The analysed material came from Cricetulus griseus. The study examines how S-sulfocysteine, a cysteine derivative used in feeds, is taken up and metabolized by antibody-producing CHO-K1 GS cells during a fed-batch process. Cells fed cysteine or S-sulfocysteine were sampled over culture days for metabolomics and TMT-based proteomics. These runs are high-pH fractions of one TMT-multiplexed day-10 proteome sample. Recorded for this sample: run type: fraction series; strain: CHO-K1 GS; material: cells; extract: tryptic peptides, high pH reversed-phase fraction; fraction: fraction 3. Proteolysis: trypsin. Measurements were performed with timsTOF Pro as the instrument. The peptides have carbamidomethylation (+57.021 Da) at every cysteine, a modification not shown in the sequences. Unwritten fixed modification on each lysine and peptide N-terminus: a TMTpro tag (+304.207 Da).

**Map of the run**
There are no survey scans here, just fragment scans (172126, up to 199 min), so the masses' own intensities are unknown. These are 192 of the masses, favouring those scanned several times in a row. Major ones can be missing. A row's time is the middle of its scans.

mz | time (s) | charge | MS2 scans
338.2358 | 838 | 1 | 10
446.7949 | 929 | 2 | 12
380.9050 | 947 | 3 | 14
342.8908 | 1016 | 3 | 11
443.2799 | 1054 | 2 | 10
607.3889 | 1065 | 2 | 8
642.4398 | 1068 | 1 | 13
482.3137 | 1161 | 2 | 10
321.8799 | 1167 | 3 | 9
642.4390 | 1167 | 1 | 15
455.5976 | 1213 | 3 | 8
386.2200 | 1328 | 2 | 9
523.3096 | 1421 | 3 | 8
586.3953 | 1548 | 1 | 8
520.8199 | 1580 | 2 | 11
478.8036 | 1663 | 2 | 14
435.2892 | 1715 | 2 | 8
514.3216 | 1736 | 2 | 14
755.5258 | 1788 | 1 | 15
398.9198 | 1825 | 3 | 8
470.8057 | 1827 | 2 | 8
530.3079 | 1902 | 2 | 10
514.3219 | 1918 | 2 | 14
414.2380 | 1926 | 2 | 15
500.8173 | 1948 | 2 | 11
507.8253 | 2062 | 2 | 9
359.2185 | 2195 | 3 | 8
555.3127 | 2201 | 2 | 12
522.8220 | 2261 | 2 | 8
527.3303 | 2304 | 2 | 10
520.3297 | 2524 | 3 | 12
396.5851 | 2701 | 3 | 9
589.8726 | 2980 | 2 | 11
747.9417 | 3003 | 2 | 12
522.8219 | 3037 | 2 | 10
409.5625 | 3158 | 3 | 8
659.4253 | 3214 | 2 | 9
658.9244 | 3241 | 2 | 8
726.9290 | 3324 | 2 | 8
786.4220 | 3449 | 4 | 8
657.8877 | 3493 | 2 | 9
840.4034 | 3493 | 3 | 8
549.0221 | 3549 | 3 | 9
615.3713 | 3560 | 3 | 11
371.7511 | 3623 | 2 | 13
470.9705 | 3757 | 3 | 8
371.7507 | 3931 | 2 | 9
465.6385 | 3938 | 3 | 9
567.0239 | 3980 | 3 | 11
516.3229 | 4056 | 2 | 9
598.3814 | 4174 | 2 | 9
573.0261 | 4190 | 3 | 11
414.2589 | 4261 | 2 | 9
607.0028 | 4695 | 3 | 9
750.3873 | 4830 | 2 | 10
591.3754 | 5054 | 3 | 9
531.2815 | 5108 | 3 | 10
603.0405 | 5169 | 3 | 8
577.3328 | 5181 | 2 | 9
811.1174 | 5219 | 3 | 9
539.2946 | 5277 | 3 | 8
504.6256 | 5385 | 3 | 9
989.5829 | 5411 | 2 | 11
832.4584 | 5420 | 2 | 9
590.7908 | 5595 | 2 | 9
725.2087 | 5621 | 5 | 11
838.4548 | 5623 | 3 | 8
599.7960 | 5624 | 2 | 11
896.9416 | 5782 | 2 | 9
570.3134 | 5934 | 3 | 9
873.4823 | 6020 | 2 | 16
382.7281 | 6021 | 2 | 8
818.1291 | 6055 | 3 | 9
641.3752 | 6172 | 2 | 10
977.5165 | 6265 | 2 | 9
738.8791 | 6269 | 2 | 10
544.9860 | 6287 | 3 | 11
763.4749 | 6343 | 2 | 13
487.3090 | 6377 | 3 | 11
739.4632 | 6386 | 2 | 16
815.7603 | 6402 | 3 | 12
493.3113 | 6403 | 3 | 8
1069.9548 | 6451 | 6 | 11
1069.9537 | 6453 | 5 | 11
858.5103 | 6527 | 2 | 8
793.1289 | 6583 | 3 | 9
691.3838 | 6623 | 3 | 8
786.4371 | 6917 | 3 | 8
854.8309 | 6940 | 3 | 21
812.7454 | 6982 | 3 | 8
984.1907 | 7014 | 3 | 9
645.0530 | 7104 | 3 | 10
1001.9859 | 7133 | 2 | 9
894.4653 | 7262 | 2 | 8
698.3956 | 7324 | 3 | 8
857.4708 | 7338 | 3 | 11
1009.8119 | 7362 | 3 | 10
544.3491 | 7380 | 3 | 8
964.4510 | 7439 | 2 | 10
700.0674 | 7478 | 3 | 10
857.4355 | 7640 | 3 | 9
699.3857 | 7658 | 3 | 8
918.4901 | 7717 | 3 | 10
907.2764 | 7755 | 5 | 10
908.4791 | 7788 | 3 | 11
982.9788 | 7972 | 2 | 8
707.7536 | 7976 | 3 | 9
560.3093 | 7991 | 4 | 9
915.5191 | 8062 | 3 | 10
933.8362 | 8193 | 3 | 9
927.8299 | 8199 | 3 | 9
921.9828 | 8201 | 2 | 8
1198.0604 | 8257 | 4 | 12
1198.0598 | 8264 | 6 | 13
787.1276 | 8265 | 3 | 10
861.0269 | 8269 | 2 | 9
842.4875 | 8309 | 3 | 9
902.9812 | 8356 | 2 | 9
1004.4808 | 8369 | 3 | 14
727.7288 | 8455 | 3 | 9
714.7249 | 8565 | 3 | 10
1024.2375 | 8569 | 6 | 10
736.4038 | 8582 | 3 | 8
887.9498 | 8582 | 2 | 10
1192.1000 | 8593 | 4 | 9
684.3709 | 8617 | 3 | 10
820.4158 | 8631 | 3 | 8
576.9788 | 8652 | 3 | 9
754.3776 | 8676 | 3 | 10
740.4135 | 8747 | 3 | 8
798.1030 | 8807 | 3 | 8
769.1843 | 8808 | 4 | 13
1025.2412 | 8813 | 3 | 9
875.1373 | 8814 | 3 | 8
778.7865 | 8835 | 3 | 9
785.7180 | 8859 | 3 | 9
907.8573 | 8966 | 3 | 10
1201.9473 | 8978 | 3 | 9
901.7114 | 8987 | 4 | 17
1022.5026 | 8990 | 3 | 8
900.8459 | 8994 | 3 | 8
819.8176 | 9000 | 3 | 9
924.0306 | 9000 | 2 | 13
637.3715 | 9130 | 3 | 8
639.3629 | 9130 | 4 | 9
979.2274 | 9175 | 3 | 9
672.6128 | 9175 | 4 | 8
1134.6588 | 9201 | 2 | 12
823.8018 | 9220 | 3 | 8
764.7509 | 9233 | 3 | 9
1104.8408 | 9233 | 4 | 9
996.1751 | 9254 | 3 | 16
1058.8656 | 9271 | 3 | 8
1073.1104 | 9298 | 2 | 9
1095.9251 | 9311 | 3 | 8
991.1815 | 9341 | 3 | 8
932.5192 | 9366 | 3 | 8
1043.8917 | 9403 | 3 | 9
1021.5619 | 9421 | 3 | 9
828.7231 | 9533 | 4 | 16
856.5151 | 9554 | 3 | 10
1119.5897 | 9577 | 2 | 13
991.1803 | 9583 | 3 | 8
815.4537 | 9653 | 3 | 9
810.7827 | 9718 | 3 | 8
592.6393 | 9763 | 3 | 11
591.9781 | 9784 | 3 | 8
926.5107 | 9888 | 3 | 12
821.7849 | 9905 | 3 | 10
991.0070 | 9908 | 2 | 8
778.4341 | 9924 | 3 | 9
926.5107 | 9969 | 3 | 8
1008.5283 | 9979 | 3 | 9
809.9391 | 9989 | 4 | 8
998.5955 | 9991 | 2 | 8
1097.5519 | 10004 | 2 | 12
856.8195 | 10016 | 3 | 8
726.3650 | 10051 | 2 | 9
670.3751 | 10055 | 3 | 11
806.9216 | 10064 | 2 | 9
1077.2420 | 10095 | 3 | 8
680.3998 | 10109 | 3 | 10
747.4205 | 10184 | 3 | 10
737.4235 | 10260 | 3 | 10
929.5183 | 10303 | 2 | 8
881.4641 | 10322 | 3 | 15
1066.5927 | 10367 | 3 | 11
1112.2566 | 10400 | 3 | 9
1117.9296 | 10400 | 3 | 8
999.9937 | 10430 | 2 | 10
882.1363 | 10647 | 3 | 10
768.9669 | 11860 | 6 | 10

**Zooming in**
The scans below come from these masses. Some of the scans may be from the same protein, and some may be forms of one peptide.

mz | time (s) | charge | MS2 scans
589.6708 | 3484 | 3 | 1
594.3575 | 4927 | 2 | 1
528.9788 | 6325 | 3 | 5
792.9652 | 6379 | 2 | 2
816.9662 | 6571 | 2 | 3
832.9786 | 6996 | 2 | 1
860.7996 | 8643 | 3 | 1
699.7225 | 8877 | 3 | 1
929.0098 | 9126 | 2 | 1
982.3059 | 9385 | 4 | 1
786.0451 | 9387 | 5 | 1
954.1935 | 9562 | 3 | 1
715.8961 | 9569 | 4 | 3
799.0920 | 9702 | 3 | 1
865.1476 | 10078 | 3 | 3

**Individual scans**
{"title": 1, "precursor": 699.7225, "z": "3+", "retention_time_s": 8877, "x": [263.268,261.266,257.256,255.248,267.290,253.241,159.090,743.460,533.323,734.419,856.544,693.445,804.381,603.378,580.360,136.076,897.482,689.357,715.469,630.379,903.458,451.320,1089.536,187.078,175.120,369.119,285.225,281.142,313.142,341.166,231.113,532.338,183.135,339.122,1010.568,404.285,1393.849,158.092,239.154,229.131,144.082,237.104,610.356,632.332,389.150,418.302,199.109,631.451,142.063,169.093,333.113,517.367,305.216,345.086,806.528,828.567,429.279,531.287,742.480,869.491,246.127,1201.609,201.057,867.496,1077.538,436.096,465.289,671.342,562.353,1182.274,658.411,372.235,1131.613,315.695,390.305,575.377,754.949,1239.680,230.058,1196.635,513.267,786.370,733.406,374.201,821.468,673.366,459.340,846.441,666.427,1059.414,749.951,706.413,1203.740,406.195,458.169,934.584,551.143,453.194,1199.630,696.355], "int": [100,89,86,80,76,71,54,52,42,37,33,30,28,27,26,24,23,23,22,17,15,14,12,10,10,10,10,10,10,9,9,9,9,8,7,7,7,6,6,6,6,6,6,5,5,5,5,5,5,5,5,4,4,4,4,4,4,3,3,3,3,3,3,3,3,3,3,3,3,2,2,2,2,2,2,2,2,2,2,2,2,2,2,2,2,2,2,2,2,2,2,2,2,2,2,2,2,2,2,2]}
Shortlist:
- LDPILCDCILEK: 99%
Matched peaks:
m/z 743.460: b4
m/z 533.323: b2
m/z 856.544: b5
m/z 693.445: y3
m/z 580.360: y2
m/z 715.469: a4
m/z 630.379: b3
m/z 451.320: y1
m/z 418.302: b1
m/z 305.216: cleaved tag
m/z 806.528: y4
m/z 562.353: y2-H2O
m/z 1131.613: b7
m/z 390.305: a1
Probable second peptide in the scan: VQAMYIWVDGTGEGLR/3 at m/z 700.36, with y1 175.120, y5 531.287, b2 532.338, b3 603.378, y6 632.332, y7 689.357, b4 734.419, y8 804.381, b5 897.482, b6 1010.568, y10 1089.536, b7 1196.635

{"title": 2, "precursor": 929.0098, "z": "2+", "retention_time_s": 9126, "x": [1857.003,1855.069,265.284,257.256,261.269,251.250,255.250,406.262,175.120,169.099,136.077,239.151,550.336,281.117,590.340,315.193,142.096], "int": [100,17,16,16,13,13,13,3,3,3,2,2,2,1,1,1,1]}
Shortlist:
- TPAEALASFDYIVR: 60%
Matched peaks:
m/z 1857.003: precursor
m/z 406.262: b1
m/z 175.120: y1
m/z 136.077: immonium Y
m/z 550.336: y4

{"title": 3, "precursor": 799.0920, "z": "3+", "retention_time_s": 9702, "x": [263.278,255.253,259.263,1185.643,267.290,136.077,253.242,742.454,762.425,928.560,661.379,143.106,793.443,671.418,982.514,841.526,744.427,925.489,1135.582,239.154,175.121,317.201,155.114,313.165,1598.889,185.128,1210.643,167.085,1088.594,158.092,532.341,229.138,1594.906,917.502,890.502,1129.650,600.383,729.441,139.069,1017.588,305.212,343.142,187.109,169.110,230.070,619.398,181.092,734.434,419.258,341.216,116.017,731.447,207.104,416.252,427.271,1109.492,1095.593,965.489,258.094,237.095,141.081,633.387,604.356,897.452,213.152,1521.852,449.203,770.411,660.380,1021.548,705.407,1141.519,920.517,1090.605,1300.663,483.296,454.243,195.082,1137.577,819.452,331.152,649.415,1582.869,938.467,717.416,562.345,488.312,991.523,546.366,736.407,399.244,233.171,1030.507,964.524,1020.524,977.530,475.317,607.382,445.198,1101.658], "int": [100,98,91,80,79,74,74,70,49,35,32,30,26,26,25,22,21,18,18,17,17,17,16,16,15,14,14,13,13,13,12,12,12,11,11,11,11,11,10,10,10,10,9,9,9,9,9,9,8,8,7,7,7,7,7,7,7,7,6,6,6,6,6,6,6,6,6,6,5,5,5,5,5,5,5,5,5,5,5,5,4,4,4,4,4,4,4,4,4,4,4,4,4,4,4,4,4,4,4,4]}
Shortlist:
- NLETYGLDPCSVAAALQLR: 99%
Matched peaks:
m/z 1185.643: y11
m/z 136.077: immonium Y
m/z 742.454: y7
m/z 762.425: b4
m/z 928.560: y9
m/z 661.379: b3
m/z 671.418: y6
m/z 982.514: b6
m/z 841.526: y8
m/z 744.427: b4-H2O
m/z 925.489: b5
m/z 175.121: y1
m/z 1210.643: b8
m/z 1088.594: y10
m/z 158.092: y1-NH3
m/z 532.341: b2
m/z 600.383: y5
m/z 305.212: cleaved tag
m/z 734.434: a4
m/z 419.258: b1
m/z 1095.593: b7
m/z 965.489: b6-NH3
m/z 633.387: a3
m/z 449.203: YGLD internal
m/z 1300.663: y12
m/z 964.524: b6-H2O

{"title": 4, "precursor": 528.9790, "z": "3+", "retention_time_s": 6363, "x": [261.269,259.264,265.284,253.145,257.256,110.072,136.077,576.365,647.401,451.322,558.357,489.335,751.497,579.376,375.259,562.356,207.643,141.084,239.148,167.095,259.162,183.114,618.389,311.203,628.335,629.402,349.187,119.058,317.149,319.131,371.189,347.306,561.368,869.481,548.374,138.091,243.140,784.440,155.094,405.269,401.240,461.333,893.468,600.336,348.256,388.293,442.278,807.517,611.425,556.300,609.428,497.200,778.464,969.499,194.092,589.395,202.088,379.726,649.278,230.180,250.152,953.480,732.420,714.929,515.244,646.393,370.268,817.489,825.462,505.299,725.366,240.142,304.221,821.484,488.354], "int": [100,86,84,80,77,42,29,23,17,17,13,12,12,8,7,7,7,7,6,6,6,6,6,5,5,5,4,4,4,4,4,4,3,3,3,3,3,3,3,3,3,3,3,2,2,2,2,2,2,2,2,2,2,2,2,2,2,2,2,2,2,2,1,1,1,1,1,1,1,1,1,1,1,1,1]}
Shortlist:
- ALSAMDLQK: 90%
Matched peaks:
m/z 576.365: b3
m/z 647.401: b4
m/z 451.322: y1
m/z 558.357: b3-H2O
m/z 489.335: b2
m/z 579.376: y2
m/z 561.368: y2-H2O
m/z 548.374: a3
m/z 893.468: b6
m/z 348.256: a1

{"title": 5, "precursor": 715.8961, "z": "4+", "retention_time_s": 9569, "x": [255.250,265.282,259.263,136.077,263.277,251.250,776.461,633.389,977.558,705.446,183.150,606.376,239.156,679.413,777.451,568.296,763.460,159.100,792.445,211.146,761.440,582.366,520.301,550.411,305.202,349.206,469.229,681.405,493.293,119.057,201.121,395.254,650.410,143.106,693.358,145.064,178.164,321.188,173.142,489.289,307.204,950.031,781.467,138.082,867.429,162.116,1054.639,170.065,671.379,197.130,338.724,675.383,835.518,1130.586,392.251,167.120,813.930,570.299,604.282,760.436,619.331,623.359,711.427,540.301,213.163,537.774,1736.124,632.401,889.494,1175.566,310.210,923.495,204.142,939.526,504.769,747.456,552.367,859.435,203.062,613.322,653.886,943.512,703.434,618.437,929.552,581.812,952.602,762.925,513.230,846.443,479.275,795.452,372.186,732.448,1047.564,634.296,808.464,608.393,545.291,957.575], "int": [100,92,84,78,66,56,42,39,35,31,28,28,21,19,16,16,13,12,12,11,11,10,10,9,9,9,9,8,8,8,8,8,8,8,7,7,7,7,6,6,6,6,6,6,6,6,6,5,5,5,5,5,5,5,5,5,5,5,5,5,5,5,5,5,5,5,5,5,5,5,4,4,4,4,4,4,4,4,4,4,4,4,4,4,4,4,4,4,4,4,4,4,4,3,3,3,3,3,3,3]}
Shortlist:
- TSLVSGQPLEEVITYYPPMK: 90%
Matched peaks:
m/z 136.077: immonium Y
m/z 776.461: y4
m/z 977.558: b7
m/z 705.446: b4
m/z 606.376: b3
m/z 679.413: y3
m/z 568.296: PLEEV internal
m/z 582.366: y2
m/z 469.229: PLEE internal
m/z 493.293: b2
m/z 939.526: y5
m/z 372.186: VSGQ internal

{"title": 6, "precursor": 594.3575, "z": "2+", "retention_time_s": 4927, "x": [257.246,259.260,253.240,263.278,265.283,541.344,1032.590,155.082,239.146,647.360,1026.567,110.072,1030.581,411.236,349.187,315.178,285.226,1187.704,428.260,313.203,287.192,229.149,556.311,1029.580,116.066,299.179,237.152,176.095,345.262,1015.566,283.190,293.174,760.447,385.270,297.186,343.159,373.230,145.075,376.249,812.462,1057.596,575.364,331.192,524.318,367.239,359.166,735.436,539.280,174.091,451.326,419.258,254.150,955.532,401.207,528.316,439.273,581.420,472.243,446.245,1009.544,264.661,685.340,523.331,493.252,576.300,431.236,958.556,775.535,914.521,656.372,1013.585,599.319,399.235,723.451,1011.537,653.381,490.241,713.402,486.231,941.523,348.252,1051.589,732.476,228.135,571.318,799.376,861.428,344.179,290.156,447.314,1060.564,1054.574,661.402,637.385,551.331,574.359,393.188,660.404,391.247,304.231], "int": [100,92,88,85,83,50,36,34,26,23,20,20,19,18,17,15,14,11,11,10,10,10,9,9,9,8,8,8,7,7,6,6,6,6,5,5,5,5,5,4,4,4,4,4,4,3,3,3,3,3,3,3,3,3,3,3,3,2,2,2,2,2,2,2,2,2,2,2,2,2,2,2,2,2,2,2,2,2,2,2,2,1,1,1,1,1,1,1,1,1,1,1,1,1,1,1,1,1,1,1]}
Shortlist:
- AVDGIGPVR: 55%
- AVDGGIPVR: 10%
- AVGDGIPVR: 10%
Matched peaks, taking the likeliest candidate:
m/z 541.344: y5
m/z 647.360: b4
m/z 411.236: y4-NH3
m/z 1187.704: precursor
m/z 428.260: y4
m/z 760.447: b5
m/z 376.249: b1
m/z 812.462: y8
m/z 524.318: y5-NH3
m/z 914.521: b7
m/z 1013.585: b8
m/z 713.402: y7
m/z 348.252: a1
m/z 447.314: a2

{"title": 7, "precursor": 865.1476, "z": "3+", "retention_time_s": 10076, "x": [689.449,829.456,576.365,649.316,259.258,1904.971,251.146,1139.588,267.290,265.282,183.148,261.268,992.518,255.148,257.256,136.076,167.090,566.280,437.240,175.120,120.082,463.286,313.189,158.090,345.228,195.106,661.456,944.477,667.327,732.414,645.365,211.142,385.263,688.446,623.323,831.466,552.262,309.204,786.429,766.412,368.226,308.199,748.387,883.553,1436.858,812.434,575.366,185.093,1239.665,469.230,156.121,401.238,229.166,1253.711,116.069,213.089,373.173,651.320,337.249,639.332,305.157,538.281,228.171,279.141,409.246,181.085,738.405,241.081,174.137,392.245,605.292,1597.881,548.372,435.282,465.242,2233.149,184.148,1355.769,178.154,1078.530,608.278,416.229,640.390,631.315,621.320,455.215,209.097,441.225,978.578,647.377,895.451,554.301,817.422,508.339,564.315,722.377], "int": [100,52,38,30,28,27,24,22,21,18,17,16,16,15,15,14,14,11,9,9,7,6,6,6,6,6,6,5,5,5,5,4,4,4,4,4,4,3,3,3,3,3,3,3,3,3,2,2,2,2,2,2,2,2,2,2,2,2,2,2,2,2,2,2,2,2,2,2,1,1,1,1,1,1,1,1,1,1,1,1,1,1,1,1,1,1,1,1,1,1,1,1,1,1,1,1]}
Shortlist:
- SALIPPLEETVFYPSPYPIR: 99%
Matched peaks:
m/z 689.449: b4
m/z 829.456: y7
m/z 576.365: b3
m/z 1904.971: y16
m/z 1139.588: y9
m/z 183.148: IP-CO internal
m/z 992.518: y8
m/z 136.076: immonium Y
m/z 566.280: PPLEE internal
m/z 437.240: PPLE internal
m/z 175.120: y1
m/z 120.082: immonium F
m/z 463.286: b2
m/z 158.090: y1-NH3
m/z 661.456: a4
m/z 944.477: y16-NH3^2+
m/z 667.327: PPLEET internal
m/z 645.365: y5
m/z 211.142: IP internal
m/z 368.226: y3-NH3
m/z 883.553: b6
m/z 812.434: y7-NH3
m/z 185.093: PS internal
m/z 469.230: PLEE internal
m/z 392.245: b1
m/z 548.372: a3
m/z 435.282: a2
m/z 1355.769: b10
m/z 895.451: y15-H2O^2+

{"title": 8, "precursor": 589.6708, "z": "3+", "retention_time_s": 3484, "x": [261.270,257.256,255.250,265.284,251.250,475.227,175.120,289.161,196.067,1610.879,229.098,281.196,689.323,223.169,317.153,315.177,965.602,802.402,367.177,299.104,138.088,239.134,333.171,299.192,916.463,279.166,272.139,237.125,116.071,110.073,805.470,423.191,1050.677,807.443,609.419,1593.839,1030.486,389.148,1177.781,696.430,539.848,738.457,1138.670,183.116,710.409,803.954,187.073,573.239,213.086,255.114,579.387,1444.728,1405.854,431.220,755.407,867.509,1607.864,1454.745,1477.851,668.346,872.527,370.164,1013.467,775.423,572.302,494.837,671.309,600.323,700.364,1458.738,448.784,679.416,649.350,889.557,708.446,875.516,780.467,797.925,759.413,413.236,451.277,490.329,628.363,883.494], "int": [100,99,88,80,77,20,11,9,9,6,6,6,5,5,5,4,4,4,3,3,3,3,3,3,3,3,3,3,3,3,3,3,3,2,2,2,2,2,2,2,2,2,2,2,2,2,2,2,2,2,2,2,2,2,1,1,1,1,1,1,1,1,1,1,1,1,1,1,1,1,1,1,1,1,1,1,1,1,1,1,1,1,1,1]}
Shortlist:
- KNNLVDADNR: 90%
Matched peaks:
m/z 475.227: y4
m/z 175.120: y1
m/z 289.161: y2
m/z 689.323: y6
m/z 965.602: b3
m/z 802.402: y7
m/z 916.463: y8
m/z 272.139: y2-NH3
m/z 1030.486: y9
m/z 539.848: b4^2+
m/z 1013.467: y9-NH3
m/z 671.309: y6-H2O

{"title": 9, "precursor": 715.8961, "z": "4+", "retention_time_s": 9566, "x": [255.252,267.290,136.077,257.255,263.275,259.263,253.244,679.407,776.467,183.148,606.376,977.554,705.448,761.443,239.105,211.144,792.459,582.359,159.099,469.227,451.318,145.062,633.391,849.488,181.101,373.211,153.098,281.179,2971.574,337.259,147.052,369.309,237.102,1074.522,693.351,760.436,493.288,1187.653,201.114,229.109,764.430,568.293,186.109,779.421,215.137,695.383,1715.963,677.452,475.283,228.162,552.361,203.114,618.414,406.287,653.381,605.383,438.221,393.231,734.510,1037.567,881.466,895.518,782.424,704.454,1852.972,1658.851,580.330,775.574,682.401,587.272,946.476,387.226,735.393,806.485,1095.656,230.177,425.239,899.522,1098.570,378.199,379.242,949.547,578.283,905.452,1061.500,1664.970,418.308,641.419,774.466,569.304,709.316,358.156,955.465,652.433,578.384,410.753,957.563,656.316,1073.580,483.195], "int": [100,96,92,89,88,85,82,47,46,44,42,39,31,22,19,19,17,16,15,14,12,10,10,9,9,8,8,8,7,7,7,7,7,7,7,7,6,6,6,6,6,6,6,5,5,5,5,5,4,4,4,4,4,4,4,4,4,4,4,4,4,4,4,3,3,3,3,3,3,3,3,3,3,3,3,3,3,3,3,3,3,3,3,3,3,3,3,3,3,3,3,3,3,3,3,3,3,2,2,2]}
Same precursor as scan 5 and at about the same time. Shared peaks include scan 5's b2, b3, b4, b7, y2, y3 and y4.
Shortlist:
- TSLVSGQPLEEVITYYPPMK: 90%
Matched peaks:
m/z 136.077: immonium Y
m/z 679.407: y3
m/z 776.467: y4
m/z 606.376: b3
m/z 977.554: b7
m/z 705.448: b4
m/z 582.359: y2
m/z 469.227: PLEE internal
m/z 451.318: y1
m/z 849.488: b6
m/z 493.288: b2
m/z 568.293: PLEEV internal
m/z 677.452: a4
m/z 475.283: b2-H2O
m/z 378.199: ITY internal
m/z 774.466: b5-H2O
m/z 578.384: a3

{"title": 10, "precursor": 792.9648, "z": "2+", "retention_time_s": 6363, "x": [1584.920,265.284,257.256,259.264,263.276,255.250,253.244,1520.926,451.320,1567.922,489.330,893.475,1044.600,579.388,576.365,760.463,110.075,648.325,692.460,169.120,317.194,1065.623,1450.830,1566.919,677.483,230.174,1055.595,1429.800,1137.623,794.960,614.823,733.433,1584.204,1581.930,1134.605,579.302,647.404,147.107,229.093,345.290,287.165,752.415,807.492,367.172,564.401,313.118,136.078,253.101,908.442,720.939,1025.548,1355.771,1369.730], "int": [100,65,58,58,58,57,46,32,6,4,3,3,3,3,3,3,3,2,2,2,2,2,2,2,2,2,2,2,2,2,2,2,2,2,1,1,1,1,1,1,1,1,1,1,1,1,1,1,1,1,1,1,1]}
Same neutral mass as scan 4, in a different charge state and at about the same time. Recurring here: that scan's b2, b3, b4, b6, y1 and y2.
Shortlist:
- ALSAMDLQK: 90%
Matched peaks:
m/z 1584.920: precursor
m/z 451.320: y1
m/z 489.330: b2
m/z 893.475: b6
m/z 579.388: y2
m/z 576.365: b3
m/z 692.460: y3
m/z 1134.605: b8
m/z 647.404: b4
m/z 807.492: y4

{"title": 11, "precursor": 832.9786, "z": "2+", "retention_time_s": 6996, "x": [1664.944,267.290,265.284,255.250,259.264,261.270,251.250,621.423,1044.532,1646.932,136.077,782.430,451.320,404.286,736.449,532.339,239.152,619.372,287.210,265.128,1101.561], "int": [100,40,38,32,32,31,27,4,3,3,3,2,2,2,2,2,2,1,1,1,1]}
Shortlist:
- VQSYFDGIK: 90%
Matched peaks:
m/z 1664.944: precursor
m/z 621.423: y3
m/z 1044.532: b6
m/z 136.077: immonium Y
m/z 782.430: b4
m/z 451.320: y1
m/z 404.286: b1
m/z 736.449: y4
m/z 532.339: b2
m/z 619.372: b3
m/z 1101.561: b7

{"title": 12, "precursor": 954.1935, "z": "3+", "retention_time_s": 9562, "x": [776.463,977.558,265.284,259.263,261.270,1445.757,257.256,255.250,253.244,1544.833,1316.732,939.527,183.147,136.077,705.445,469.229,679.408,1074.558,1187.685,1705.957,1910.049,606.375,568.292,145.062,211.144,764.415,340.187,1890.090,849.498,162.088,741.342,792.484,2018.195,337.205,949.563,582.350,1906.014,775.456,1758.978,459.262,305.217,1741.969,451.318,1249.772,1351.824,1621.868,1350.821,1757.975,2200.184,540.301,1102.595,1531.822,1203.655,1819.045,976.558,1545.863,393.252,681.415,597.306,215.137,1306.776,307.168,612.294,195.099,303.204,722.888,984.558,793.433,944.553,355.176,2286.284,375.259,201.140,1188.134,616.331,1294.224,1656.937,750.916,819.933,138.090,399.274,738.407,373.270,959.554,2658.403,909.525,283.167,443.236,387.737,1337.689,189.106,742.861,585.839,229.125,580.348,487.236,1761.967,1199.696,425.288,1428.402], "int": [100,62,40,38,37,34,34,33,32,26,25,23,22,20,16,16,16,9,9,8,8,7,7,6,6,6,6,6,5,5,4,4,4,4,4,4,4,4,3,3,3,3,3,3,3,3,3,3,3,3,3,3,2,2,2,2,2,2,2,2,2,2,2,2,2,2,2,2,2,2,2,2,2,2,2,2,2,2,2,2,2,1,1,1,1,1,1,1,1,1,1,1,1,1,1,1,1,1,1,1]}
Same neutral mass as scan 5, at another charge and at about the same time. Shared peaks include that scan's b3, b4, b7, y3, y4 and y5.
Shortlist:
- TSLVSGQPLEEVITYYPPMK: 99%
Matched peaks:
m/z 776.463: y4
m/z 977.558: b7
m/z 1445.757: b11
m/z 1544.833: b12
m/z 1316.732: b10
m/z 939.527: y5
m/z 183.147: PL-CO internal
m/z 136.077: immonium Y
m/z 705.445: b4
m/z 469.229: PLEE internal
m/z 679.408: y3
m/z 1187.685: b9
m/z 606.375: b3
m/z 568.292: PLEEV internal
m/z 145.062: SG internal
m/z 211.144: PL internal
m/z 764.415: y10-NH3^2+
m/z 340.187: PLE internal
m/z 849.498: b6
m/z 792.484: b5
m/z 949.563: a7
m/z 582.350: y2
m/z 1758.978: b14
m/z 1741.969: b14-NH3
m/z 451.318: y1
m/z 1102.595: y6
m/z 1203.655: y7
m/z 215.137: IT internal
m/z 959.554: b7-H2O
m/z 283.167: y2-NH3^2+

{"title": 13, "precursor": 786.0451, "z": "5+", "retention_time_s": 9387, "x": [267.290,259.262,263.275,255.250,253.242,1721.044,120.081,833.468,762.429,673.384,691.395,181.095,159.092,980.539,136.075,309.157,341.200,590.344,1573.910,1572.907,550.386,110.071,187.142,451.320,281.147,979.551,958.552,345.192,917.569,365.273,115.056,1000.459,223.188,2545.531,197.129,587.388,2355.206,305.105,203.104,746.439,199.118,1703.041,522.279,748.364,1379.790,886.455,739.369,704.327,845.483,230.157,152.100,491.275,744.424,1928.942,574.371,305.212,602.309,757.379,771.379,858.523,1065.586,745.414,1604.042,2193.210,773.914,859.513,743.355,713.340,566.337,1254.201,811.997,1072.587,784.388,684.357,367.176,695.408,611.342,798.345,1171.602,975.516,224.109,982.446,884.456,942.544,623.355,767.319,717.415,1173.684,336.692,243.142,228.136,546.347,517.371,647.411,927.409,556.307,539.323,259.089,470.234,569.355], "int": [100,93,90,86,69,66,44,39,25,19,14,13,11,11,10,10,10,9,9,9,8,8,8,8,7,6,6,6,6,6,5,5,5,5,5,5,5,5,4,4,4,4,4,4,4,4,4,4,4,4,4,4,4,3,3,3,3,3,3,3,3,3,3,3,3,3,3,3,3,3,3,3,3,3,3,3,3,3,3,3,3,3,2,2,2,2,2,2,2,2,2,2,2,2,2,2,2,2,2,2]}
Shortlist:
- ADVTAAFPTLGTDQASELIPGKEELNVVK: 90%
Matched peaks:
m/z 1721.044: y10
m/z 120.081: immonium F
m/z 833.468: b6
m/z 762.429: b5
m/z 673.384: b4-H2O
m/z 691.395: b4
m/z 980.539: b7
m/z 590.344: b3
m/z 550.386: y2
m/z 451.320: y1
m/z 958.552: PGKEEL internal
m/z 917.569: y11^2+
m/z 1703.041: y10-H2O
m/z 491.275: b2
m/z 744.424: b5-H2O
m/z 305.212: cleaved tag

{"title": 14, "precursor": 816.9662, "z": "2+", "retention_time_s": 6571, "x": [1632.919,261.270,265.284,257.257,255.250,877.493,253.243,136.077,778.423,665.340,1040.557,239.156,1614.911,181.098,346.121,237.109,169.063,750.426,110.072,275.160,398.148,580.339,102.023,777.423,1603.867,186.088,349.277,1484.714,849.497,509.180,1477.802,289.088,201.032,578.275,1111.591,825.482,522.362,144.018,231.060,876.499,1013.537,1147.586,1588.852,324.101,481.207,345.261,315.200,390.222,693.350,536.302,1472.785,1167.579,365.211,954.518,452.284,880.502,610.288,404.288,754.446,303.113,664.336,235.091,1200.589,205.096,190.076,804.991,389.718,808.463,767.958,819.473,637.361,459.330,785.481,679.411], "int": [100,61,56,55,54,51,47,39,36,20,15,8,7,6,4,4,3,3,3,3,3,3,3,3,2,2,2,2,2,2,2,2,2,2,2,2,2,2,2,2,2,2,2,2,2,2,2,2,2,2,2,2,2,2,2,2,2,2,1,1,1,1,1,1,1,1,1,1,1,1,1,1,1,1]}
Shortlist:
- FGAVEATMAK: 90%
Matched peaks:
m/z 580.339: b3
m/z 1111.591: b8
m/z 825.482: y5
m/z 522.362: y2
m/z 954.518: y6
m/z 452.284: b1
m/z 754.446: y4
m/z 808.463: b5
m/z 679.411: b4

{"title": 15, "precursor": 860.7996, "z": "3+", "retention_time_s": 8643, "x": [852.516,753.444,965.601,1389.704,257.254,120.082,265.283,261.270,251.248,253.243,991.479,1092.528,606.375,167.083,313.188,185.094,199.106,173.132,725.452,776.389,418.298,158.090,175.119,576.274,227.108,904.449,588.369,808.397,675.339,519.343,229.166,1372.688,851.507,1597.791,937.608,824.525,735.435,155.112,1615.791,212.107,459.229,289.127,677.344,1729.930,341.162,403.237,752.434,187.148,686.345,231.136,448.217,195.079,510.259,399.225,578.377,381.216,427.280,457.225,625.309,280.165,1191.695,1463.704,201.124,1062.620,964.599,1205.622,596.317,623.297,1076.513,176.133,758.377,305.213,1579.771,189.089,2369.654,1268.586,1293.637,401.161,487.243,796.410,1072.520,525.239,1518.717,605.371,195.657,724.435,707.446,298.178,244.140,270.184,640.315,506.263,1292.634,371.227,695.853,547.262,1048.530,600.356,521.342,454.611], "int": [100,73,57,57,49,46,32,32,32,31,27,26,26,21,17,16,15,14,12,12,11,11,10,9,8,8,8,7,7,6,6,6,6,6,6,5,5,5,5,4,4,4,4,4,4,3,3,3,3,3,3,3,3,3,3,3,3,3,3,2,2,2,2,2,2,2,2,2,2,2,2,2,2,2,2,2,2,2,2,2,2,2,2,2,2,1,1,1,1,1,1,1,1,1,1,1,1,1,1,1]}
Shortlist:
- ITSFVIPEPSLTSQTVQEGSR: 99%
Matched peaks:
m/z 852.516: b5
m/z 753.444: b4
m/z 965.601: b6
m/z 1389.704: y13
m/z 120.082: immonium F
m/z 991.479: y9
m/z 1092.528: y10
m/z 606.375: b3
m/z 167.083: PS-H2O internal
m/z 185.094: PS internal
m/z 725.452: a4
m/z 776.389: y7
m/z 418.298: b1
m/z 158.090: y1-NH3
m/z 175.119: y1
m/z 576.274: y5
m/z 904.449: y8
m/z 588.369: b3-H2O
m/z 808.397: y15^2+
m/z 675.339: y6
m/z 519.343: b2
m/z 1372.688: y13-NH3
m/z 1597.791: y15-H2O
m/z 937.608: a6
m/z 824.525: a5
m/z 735.435: b4-H2O
m/z 1615.791: y15
m/z 686.345: y13-H2O^2+
m/z 448.217: y4
m/z 399.225: PSLT internal
m/z 578.377: a3
m/z 280.165: PSL-H2O internal
m/z 1191.695: b8
m/z 201.124: SL internal
m/z 1205.622: y11
m/z 758.377: y7-H2O
m/z 305.213: cleaved tag
m/z 1293.637: y12 M+1
m/z 487.243: y9-H2O^2+
m/z 1518.717: y14
m/z 298.178: PSL internal
m/z 244.140: y2-H2O
m/z 1292.634: y12

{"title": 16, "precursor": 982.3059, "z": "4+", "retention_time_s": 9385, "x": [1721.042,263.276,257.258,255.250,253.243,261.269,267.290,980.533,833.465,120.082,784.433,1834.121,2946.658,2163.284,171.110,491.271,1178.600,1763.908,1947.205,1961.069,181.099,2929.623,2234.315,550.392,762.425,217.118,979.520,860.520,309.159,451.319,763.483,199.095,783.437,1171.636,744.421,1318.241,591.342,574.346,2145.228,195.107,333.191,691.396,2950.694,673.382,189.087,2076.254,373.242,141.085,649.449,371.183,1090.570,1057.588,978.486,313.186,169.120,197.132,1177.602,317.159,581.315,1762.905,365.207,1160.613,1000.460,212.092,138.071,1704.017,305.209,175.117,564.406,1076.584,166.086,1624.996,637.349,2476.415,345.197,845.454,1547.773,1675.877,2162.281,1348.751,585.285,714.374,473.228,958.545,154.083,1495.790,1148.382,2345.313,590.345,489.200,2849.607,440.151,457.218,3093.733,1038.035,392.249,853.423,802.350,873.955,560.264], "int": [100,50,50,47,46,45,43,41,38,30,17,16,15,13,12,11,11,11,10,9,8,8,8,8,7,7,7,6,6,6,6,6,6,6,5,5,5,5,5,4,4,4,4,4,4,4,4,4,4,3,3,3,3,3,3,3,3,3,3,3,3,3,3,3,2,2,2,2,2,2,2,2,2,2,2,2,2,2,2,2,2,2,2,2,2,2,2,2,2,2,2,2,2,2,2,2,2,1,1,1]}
Same neutral mass as scan 13, at another charge and at about the same time. Shared peaks include scan 13's b3, b4, b5, b6, b7, y1, y2 and y10.
Shortlist:
- ADVTAAFPTLGTDQASELIPGKEELNVVK: 99%
Matched peaks:
m/z 1721.042: y10
m/z 980.533: b7
m/z 833.465: b6
m/z 120.082: immonium F
m/z 1834.121: y11
m/z 2946.658: y22
m/z 2163.284: y14
m/z 491.271: b2
m/z 1763.908: b15
m/z 1947.205: y12
m/z 2929.623: y22-NH3
m/z 2234.315: y15
m/z 550.392: y2
m/z 762.425: b5
m/z 451.319: y1
m/z 744.421: b5-H2O
m/z 1318.241: y19^2+
m/z 574.346: y10^3+
m/z 691.396: b4
m/z 673.382: b4-H2O
m/z 2076.254: y13
m/z 649.449: y3
m/z 313.186: NVV internal
m/z 1160.613: b9-H2O
m/z 1704.017: y10-NH3
m/z 1348.751: b11
m/z 585.285: PTLGTD internal
m/z 958.545: PGKEEL internal
m/z 590.345: b3
m/z 2849.607: y21
m/z 3093.733: y23

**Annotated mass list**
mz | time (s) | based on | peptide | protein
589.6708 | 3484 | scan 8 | KNNLVDADNR | Eukaryotic translation initiation factor 2D (G3HAZ8)
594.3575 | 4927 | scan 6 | AVDGIGPVR (uncertain) | -
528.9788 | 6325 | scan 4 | ALSAMDLQK | Chmp1a
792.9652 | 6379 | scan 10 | ALSAMDLQK | Chmp1a
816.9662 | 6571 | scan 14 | FGAVEATMAK | Ptges2
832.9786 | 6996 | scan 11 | VQSYFDGIK | Presenilin-associated rhomboid-like protein, mitochondrial (A0A061I8J9)
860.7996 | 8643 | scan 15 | ITSFVIPEPSLTSQTVQEGSR | Eukaryotic translation initiation factor 2D (G3HAZ8)
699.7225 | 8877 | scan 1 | LDPILCDCILEK | Eukaryotic translation initiation factor 2D (G3HAZ8)
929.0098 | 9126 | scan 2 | TPAEALASFDYIVR (uncertain) | Ptges2, if the peptide is right
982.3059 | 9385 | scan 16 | ADVTAAFPTLGTDQASELIPGKEELNVVK | Eukaryotic translation initiation factor 2D (G3HAZ8)
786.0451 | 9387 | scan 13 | ADVTAAFPTLGTDQASELIPGKEELNVVK | Eukaryotic translation initiation factor 2D (G3HAZ8)
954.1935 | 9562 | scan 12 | TSLVSGQPLEEVITYYPPMK | Ptges2
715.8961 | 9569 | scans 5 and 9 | TSLVSGQPLEEVITYYPPMK | Ptges2
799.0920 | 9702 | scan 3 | NLETYGLDPCSVAAALQLR | Eukaryotic translation initiation factor 2D (G3HAZ8)
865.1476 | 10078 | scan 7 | SALIPPLEETVFYPSPYPIR | Presenilin-associated rhomboid-like protein, mitochondrial (A0A061I8J9)

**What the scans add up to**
- Scans 1, 3, 8, 13, 15 and 16: 5 peptides of Eukaryotic translation initiation factor 2D (I79_007610, G3HAZ8). These scans cover residues 24-52, 359-379, 428-437, 442-453 and 516-534 of its 590 residues.
- Scans 5, 9, 12 and 14: 2 peptides of Prostaglandin E synthase 2 (Ptges2, A0A8C2M156). These scans cover residues 173-192 and 269-278 of its 382 residues. Scan 2 may belong here too.
- Scans 7 and 11: 2 peptides of Presenilin-associated rhomboid-like protein, mitochondrial (H671_4g12893, A0A061I8J9). These scans cover residues 84-103 and 135-143 of its 404 residues.